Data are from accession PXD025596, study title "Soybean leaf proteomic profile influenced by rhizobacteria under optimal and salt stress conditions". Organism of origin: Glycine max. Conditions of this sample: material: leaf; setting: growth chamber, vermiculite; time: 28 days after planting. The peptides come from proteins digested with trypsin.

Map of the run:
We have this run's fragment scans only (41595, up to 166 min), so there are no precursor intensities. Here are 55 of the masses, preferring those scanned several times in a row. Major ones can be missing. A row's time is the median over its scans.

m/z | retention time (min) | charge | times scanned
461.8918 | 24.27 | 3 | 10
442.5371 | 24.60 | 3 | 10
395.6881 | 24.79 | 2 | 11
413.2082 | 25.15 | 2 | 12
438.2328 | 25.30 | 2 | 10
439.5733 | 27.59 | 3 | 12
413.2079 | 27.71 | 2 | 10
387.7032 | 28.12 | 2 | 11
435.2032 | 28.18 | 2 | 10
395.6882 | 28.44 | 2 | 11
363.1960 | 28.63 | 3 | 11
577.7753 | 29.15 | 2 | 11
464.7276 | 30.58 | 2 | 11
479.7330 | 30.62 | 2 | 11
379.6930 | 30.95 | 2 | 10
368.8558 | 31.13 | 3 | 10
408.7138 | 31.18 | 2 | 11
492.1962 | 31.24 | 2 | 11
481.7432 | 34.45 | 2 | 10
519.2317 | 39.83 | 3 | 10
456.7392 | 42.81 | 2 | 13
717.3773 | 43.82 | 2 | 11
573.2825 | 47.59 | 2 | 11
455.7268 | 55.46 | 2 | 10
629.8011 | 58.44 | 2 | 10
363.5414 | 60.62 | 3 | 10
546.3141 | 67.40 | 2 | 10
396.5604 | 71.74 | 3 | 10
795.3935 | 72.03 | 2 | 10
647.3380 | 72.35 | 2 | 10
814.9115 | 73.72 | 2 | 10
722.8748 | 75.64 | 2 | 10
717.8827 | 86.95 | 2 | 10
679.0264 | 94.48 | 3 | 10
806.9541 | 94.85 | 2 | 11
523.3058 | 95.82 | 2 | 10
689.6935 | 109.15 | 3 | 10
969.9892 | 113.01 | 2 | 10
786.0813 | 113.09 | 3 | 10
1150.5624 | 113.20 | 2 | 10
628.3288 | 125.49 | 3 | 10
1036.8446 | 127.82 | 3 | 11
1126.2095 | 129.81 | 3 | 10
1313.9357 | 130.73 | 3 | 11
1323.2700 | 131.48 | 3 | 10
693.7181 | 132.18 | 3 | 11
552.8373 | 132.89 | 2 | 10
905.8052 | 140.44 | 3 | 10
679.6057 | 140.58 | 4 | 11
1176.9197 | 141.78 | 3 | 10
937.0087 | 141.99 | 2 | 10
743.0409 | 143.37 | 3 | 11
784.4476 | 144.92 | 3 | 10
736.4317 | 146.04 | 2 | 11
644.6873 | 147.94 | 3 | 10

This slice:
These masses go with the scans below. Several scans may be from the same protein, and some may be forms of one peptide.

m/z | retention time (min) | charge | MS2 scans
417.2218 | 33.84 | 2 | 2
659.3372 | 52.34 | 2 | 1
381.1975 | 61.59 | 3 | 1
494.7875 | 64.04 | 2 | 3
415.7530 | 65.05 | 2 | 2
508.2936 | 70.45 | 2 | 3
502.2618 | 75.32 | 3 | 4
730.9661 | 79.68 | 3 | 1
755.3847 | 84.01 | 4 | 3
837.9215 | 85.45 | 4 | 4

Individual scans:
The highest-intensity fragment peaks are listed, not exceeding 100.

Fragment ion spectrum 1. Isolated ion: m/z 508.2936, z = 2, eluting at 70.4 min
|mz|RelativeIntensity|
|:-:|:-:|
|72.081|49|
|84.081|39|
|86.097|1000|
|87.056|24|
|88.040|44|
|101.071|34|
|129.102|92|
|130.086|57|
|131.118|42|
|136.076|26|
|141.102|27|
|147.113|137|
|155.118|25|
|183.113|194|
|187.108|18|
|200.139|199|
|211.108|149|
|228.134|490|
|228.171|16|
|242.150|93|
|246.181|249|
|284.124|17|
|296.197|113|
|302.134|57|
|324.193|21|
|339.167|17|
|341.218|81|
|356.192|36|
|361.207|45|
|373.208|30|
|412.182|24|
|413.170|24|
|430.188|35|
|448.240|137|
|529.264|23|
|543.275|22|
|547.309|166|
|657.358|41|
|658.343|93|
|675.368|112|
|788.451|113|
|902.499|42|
Peptide call: LNIQVSDVK, near certain, 99%
Source protein: a variant or close relative of Malate dehydrogenase (LOC547963, A0A0R4J2L9)
Fragment matches:
72.081	imm. V
84.081	imm. K-NH3
86.097	imm. L/I
87.056	imm. N
88.040	imm. D
101.071	imm. Q
129.102	y1-H2O
130.086	y1-NH3
147.113	y1
187.108	internal-VS
200.139	a2
211.108	b2-NH3
228.134	b2
228.171	y2-H2O
242.150	internal-IQ
246.181	y2
284.124	internal-VSD-H2O
302.134	internal-VSD
324.193	b3-NH3
341.218	b3
356.192	internal-NIQ
361.207	y3
448.240	y4
547.309	y5
657.358	y6-H2O
658.343	y6-NH3
675.368	y6
788.451	y7
902.499	y8

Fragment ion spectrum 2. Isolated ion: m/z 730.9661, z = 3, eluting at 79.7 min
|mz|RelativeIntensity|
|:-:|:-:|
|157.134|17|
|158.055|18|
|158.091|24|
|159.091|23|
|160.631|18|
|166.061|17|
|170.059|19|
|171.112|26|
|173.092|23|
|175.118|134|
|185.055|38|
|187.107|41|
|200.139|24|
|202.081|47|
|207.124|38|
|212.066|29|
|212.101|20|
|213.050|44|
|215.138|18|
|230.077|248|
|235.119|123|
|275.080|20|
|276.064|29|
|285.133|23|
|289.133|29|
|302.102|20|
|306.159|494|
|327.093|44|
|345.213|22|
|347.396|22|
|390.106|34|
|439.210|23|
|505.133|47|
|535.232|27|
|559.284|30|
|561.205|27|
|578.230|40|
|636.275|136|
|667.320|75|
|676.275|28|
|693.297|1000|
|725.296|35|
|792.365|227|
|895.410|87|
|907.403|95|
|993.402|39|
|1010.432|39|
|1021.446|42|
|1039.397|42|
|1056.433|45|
Peptide call: DNNPHFGIDC[+57.0215]NDVGTNDMR, near certain, 99%
Source protein: T-complex protein 1 subunit epsilon (LOC100787183, I1MYL7)
Fragment matches:
158.091	y1-NH3
171.112	internal-GI
175.118	y1
202.081	a2
207.124	internal-PH-CO
212.066	b2-H2O
212.101	internal-NP
213.050	b2-NH3
230.077	b2
235.119	internal-PH
275.080	internal-C[+57.0215]N
276.064	internal-DC[+57.0215]
285.133	internal-HF
289.133	y2-NH3
306.159	y2
327.093	b3-NH3
390.106	internal-DC[+57.0215]N
439.210	internal-PHFG
505.133	internal-DC[+57.0215]ND
535.232	y4
561.205	b5-NH3
578.230	b5
636.275	y5
667.320	internal-PHFGID
676.275	y6-NH3
693.297	y6
725.296	b6
792.365	y7
895.410	b8
993.402	b9-NH3
1010.432	b9

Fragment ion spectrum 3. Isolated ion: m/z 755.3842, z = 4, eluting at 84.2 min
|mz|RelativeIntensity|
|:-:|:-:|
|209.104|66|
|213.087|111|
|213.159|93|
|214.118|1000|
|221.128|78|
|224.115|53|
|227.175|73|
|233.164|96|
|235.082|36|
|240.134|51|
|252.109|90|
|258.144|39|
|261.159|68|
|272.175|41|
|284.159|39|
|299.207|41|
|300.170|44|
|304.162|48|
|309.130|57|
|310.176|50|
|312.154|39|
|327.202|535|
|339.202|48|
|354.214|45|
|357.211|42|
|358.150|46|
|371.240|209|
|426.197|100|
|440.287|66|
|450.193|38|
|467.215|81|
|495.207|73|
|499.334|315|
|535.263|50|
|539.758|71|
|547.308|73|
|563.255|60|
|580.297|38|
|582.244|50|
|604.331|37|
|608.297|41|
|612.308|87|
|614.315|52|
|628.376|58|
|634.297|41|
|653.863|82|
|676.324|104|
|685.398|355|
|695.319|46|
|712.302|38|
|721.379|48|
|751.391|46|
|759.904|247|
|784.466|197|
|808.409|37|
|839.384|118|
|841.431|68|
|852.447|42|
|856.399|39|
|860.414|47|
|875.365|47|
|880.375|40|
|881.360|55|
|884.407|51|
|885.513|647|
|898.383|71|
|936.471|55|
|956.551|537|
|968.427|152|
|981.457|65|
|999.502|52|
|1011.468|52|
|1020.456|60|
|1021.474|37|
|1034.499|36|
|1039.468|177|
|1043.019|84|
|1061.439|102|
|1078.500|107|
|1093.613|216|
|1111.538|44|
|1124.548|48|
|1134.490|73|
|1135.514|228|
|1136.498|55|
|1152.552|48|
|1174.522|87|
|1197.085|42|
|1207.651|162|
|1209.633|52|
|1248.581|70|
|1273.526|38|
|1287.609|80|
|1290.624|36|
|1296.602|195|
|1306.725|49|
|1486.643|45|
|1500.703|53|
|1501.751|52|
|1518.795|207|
Peptide call: NVIIWGNHSSTQYPDVNHATVGEKPVR, near certain, 99%
Source protein: a variant or close relative of Malate dehydrogenase (LOC547963, A0A0R4J2L9)
Fragment matches:
209.104	internal-HA
213.087	internal-PD
214.118	b2
224.115	internal-NH-CO
227.175	internal-II
240.134	internal-EK-H2O
252.109	internal-NH
258.144	internal-EK
272.175	internal-IW-CO
299.207	a3
300.170	internal-IW
309.130	internal-GNH
310.176	b3-NH3
312.154	internal-PDV
327.202	b3
354.214	y3-NH3
358.150	internal-WGN
371.240	y3
426.197	internal-PDVN
440.287	b4
495.207	internal-WGNH
499.334	y4
547.308	y10^2
563.255	internal-PDVNH
604.331	y11^2
628.376	y5
634.297	internal-PDVNHA
653.863	y12^2
685.398	y6
751.391	y14-NH3^2
759.904	y14^2
784.466	y7
841.431	y15^2
860.414	y23^3
885.513	y8
956.551	y9
999.502	y18^2
1034.499	y19-NH3^2
1043.019	y19^2
1093.613	y10
1197.085	y22^2
1207.651	y11
1306.725	y12
1518.795	y14
Probably co-isolated: VIGSLAEYTAAEER [z=2] - b2 213.159, y2 304.162, b4 357.211, y6 676.324, y7 839.384, y8 968.427, y9 1039.468, y10 1152.552, y12 1296.602

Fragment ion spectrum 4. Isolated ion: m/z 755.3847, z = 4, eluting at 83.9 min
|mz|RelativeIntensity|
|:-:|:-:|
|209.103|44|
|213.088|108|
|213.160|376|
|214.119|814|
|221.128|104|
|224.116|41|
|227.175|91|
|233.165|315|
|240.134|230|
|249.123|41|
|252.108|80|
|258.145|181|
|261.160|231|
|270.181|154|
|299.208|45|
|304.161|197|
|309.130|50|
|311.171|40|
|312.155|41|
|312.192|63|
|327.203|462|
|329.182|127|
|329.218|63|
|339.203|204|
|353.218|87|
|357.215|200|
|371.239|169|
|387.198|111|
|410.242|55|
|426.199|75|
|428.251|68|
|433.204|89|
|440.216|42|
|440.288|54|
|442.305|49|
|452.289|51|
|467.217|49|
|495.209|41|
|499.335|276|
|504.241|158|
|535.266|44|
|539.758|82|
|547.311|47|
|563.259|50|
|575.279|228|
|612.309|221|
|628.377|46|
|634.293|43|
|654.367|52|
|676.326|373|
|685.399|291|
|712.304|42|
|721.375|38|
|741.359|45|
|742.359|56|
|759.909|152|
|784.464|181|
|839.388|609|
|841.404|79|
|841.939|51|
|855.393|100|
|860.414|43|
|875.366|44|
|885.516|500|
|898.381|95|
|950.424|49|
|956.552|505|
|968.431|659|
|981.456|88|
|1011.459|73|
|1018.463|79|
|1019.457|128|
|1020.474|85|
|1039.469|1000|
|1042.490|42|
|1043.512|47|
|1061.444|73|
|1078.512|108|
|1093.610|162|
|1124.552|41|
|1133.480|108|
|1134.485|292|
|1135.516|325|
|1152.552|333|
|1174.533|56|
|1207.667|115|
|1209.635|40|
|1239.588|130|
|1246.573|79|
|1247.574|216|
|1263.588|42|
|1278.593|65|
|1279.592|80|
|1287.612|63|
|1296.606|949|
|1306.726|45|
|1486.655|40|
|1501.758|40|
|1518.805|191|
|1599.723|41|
The same precursor as scan 3 and at about the same time. Recurring here: that scan's y9, y10, y10^2, y11, y12, y14, y14^2 and y23^3.
Peptide call: NVIIWGNHSSTQYPDVNHATVGEKPVR, near certain, 99%
Source protein: a variant or close relative of Malate dehydrogenase (LOC547963, A0A0R4J2L9)
Fragment matches:
214.119	b2
240.134	internal-TVG-H2O
258.145	internal-TVG
299.208	a3
309.130	internal-GNH
312.155	internal-PDV
327.203	b3
329.182	internal-ATVG
371.239	y3
426.199	internal-PDVN
440.288	b4
495.209	internal-WGNH
499.335	y4
547.311	y10^2
563.259	internal-PDVNH
628.377	y5
634.293	internal-PDVNHA
685.399	y6
742.359	b13-NH3^2
759.909	y14^2
784.464	y7
860.414	y23^3
885.516	y8
956.552	y9
1093.610	y10
1207.667	y11
1306.726	y12
1518.805	y14
Probably co-isolated: VIGSLAEYTAAEER [z=2] - b2 213.160, b3 270.181, y2 304.161, b4 357.215, y3 433.204, y4 504.241, y5 575.279, y6 676.326, y7 839.388, y8 968.431, y9 1039.469, y10 1152.552, y11 1239.588, y12 1296.606

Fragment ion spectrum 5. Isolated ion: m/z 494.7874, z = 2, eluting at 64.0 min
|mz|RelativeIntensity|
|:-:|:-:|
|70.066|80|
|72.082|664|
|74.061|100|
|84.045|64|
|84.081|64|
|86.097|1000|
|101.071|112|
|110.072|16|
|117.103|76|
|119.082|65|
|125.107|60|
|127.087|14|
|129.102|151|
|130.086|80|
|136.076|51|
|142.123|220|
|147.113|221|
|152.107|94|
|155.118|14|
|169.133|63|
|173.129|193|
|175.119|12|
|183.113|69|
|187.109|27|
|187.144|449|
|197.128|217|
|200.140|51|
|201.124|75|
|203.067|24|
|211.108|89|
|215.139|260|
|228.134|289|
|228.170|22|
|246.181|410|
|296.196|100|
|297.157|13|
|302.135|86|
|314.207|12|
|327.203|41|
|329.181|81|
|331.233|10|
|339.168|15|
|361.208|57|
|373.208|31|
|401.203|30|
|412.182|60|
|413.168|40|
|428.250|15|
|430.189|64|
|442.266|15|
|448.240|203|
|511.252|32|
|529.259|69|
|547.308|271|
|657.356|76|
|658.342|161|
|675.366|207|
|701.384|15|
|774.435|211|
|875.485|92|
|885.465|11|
Peptide call: LTVQVSDVK, near certain, 99%
Source protein: Malate dehydrogenase (LOC547963, A0A0R4J2L9)
Fragment matches:
72.082	imm. V
74.061	imm. T
84.045	imm. Q-NH3
84.081	imm. K-NH3
86.097	imm. L/I
101.071	imm. Q
129.102	y1-H2O
130.086	y1-NH3
147.113	y1
173.129	internal-TV-CO
183.113	internal-TV-H2O
187.109	internal-VS
187.144	a2
197.128	b2-H2O
200.140	internal-VQ-CO
201.124	internal-TV
203.067	internal-SD
215.139	b2
228.134	internal-VQ
228.170	y2-H2O
246.181	y2
296.196	b3-H2O
302.135	internal-VSD
314.207	b3
327.203	internal-VQV
329.181	y6-H2O^2
361.208	y3
401.203	internal-VSDV
428.250	internal-TVQV
442.266	b4
448.240	y4
547.308	y5
657.356	y6-H2O
658.342	y6-NH3
675.366	y6
774.435	y7
875.485	y8

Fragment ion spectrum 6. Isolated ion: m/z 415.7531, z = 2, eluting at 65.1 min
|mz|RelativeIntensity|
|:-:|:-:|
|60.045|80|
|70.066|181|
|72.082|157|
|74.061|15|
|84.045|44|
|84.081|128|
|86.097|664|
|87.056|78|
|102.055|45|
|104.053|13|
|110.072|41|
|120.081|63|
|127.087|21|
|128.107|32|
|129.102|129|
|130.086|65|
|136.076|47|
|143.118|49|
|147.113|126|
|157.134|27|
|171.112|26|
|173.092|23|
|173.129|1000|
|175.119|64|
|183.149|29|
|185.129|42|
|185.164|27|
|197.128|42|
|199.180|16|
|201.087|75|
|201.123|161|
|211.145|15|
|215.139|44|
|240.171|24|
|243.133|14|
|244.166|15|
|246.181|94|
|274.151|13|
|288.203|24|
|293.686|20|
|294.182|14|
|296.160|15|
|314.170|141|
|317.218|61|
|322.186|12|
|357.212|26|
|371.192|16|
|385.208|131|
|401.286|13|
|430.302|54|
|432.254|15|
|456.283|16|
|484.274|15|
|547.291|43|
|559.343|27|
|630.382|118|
Peptide call: SLAEIAVK, near certain, 99%
Source protein: T-complex protein 1 subunit epsilon (LOC100787183, I1MYL7)
Fragment matches:
60.045	a1
72.082	imm. V
84.045	imm. E-H2O
84.081	imm. K-NH3
86.097	imm. L/I
102.055	imm. E
129.102	y1-H2O
130.086	y1-NH3
143.118	internal-AV-CO
147.113	y1
157.134	internal-LA-CO
171.112	internal-AV
173.092	internal-AE-CO
173.129	a2
185.129	internal-LA
201.087	internal-AE
201.123	b2
215.139	internal-EI-CO
243.133	internal-EI
244.166	a3
246.181	y2
296.160	internal-LAE-H2O
314.170	internal-LAE
317.218	y3
385.208	internal-AEIA
430.302	y4
559.343	y5
630.382	y6

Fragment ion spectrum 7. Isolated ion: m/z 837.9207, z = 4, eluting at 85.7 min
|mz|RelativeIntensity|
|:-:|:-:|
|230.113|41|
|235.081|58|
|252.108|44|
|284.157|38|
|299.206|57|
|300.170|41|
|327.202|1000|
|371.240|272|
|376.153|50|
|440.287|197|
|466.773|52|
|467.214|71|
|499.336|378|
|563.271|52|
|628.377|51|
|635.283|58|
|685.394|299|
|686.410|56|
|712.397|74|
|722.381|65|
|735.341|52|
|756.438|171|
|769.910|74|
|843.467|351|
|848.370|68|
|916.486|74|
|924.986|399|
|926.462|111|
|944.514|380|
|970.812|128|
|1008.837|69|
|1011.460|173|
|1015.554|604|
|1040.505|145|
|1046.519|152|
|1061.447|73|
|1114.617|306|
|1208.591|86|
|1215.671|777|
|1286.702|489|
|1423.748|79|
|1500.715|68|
Peptide call: NVIIWGNHSSTQYPDVNHATVATSAGEKPVR, near certain, 99%
Source protein: Malate dehydrogenase (LOC547963, A0A0R4J2L9)
Fragment matches:
230.113	internal-TQ
252.108	internal-NH
299.206	a3
300.170	internal-IW
327.202	b3
371.240	y3
376.153	internal-YPD
440.287	b4
499.336	y4
628.377	y5
685.394	y6
712.397	y14^2
756.438	y7
843.467	y8
916.486	b8-H2O
924.986	y18^2
944.514	y9
1015.554	y10
1114.617	y11
1215.671	y12
1286.702	y13
1423.748	y14
1500.715	b13

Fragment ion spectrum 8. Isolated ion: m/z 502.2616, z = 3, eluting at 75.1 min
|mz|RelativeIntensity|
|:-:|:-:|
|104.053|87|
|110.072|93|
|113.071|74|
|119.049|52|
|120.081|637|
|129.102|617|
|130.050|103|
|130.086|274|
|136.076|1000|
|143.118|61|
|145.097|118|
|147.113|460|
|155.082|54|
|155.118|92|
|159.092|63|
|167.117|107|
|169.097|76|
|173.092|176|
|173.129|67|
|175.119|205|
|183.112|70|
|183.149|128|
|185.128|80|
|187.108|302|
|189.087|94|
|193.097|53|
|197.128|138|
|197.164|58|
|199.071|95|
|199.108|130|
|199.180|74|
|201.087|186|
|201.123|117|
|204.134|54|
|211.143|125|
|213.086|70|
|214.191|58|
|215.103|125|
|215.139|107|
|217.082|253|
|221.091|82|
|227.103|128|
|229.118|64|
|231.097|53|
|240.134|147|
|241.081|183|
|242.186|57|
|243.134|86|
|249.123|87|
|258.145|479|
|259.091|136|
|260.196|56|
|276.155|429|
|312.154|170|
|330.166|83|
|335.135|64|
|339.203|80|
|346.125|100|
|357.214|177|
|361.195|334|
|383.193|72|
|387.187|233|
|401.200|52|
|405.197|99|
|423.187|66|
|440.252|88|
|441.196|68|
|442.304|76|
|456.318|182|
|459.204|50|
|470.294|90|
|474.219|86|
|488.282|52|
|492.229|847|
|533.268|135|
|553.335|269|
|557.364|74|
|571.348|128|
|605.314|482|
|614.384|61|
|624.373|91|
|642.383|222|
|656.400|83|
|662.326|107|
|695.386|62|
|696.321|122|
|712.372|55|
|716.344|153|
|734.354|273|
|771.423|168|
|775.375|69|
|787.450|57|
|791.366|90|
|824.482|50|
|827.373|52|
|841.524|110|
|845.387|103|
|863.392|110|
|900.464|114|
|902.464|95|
Peptide call: KLDLTAEELSEEK, near certain, 99%
Source protein: Malate dehydrogenase (LOC547963, A0A0R4J2L9)
Fragment matches:
129.102	y1-H2O
130.086	y1-NH3
147.113	y1
214.191	a2
242.186	b2
258.145	y2-H2O
276.155	y2
312.154	internal-DLT-H2O
330.166	internal-DLT
339.203	b3-H2O
346.125	internal-SEE
357.214	b3
387.187	y3-H2O
401.200	internal-DLTA
405.197	y3
442.304	a4
459.204	y8-NH3^2
470.294	b4
474.219	y4-H2O
492.229	y4
553.335	b5-H2O
571.348	b5
605.314	y5
614.384	a6
624.373	b6-H2O
642.383	b6
716.344	y6-H2O
734.354	y6
771.423	b7
845.387	y7-H2O
863.392	y7
900.464	b8

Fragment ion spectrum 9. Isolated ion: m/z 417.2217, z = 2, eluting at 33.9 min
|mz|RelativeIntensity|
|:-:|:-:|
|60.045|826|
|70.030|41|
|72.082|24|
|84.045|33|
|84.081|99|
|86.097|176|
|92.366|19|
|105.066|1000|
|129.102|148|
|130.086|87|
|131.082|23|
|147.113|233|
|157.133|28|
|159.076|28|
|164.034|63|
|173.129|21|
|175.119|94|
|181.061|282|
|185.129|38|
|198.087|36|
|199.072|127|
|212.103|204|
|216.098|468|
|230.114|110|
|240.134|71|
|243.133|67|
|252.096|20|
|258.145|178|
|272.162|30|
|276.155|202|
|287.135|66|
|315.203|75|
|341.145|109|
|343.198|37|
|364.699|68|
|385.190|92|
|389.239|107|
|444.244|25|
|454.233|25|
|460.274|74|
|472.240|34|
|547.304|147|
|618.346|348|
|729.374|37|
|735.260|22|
Peptide call: SQASALEK, near certain, 99%
Source protein: Malate dehydrogenase (LOC547963, A0A0R4J2L9)
Fragment matches:
60.045	a1
84.045	imm. E-H2O
84.081	imm. K-NH3
86.097	imm. L/I
129.102	y1-H2O
130.086	y1-NH3
131.082	internal-AS-CO
147.113	y1
157.133	internal-AL-CO
159.076	internal-AS
185.129	internal-AL
198.087	b2-H2O
199.072	b2-NH3
212.103	internal-ASA-H2O
216.098	b2
230.114	internal-ASA
243.133	internal-LE
258.145	y2-H2O
272.162	internal-SAL
276.155	y2
287.135	b3
343.198	internal-ASAL
364.699	y7-H2O^2
389.239	y3
460.274	y4
547.304	y5
618.346	y6
729.374	y7-NH3

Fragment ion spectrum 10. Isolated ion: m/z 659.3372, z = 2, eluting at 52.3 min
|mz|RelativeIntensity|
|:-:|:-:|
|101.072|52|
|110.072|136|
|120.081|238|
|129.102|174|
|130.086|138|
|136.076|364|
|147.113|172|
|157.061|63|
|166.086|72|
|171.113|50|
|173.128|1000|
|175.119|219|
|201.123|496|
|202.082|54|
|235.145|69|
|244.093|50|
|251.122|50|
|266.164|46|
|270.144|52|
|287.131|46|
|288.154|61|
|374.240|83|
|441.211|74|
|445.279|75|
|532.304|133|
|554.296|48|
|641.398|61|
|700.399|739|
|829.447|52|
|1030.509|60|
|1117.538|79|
Peptide call: SLSSNEPASANIK, near certain, 99%
Source protein: Ras-related protein RABA2a (LOC100499980, I1MJU0)
Fragment matches:
129.102	y1-H2O
130.086	y1-NH3
147.113	y1
173.128	a2
201.123	b2
202.082	internal-SN
244.093	internal-NE
270.144	b3-H2O
288.154	b3
374.240	y3
441.211	internal-PASAN
445.279	y4
532.304	y5
554.296	internal-PASANI
700.399	y7
829.447	y8
1030.509	y10
1117.538	y11

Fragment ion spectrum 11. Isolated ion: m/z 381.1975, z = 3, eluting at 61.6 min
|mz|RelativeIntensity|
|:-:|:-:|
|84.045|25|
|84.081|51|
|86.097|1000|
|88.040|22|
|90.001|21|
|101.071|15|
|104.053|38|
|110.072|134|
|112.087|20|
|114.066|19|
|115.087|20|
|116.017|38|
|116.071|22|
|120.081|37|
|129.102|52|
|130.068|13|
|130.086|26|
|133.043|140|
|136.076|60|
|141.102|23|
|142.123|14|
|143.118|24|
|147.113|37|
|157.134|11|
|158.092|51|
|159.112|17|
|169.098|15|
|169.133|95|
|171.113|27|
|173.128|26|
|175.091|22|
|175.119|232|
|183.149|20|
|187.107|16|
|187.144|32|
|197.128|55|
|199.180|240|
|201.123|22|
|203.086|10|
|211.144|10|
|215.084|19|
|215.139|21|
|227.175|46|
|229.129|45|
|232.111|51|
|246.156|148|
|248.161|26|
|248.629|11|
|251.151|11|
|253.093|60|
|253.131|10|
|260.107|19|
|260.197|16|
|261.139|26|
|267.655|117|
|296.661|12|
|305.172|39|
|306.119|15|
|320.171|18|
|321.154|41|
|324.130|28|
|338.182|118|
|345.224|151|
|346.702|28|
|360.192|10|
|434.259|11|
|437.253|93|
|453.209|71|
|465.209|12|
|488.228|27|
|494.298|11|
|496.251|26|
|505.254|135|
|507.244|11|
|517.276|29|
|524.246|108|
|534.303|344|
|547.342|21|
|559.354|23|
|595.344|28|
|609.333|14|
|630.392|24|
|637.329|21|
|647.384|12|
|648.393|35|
Peptide call: SLHDALC[+57.0215]VAR, near certain, 99%
Source protein: T-complex protein 1 subunit epsilon (LOC100787183, I1MYL7)
Fragment matches:
86.097	imm. L/I
88.040	imm. D
110.072	imm. H
112.087	imm. R-NH3
133.043	imm. C(cam)
143.118	internal-VA-CO
158.092	y1-NH3
171.113	internal-VA
173.128	a2
175.119	y1
201.123	b2
229.129	y2-NH3
232.111	internal-C[+57.0215]V-CO
246.156	y2
251.151	internal-LH
253.093	internal-HD
253.131	y4^2
260.107	internal-C[+57.0215]V
320.171	b3-H2O
324.130	internal-HDA
338.182	b3
345.224	y3
453.209	b4
488.228	y4-NH3
496.251	a5
505.254	y4
524.246	b5
609.333	a6
637.329	b6

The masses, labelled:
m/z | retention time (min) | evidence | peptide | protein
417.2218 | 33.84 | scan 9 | SQASALEK | Malate dehydrogenase (A0A0R4J2L9)
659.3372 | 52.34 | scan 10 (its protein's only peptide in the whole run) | SLSSNEPASANIK | Ras-related protein RABA2a (I1MJU0) (rests on one peptide)
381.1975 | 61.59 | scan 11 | SLHDALC[+57.0215]VAR | T-complex protein 1 subunit epsilon (I1MYL7)
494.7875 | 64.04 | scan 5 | LTVQVSDVK | Malate dehydrogenase (A0A0R4J2L9)
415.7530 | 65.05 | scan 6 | SLAEIAVK | T-complex protein 1 subunit epsilon (I1MYL7)
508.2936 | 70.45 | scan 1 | LNIQVSDVK | a variant or close relative of Malate dehydrogenase (A0A0R4J2L9)
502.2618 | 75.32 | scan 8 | KLDLTAEELSEEK | Malate dehydrogenase (A0A0R4J2L9)
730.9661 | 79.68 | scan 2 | DNNPHFGIDC[+57.0215]NDVGTNDMR | T-complex protein 1 subunit epsilon (I1MYL7)
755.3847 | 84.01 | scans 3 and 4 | NVIIWGNHSSTQYPDVNHATVGEKPVR | a variant or close relative of Malate dehydrogenase (A0A0R4J2L9)
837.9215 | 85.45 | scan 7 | NVIIWGNHSSTQYPDVNHATVATSAGEKPVR | Malate dehydrogenase (A0A0R4J2L9)

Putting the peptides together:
- Scans 1, 3, 4, 5, 7, 8 and 9: 6 peptides of Malate dehydrogenase (LOC547963, A0A0R4J2L9) or of its close relatives.
- Scans 2, 6 and 11: 3 peptides of T-complex protein 1 subunit epsilon (LOC100787183, I1MYL7). These scans cover residues 180-187, 397-406 and 480-498 of its 535 residues.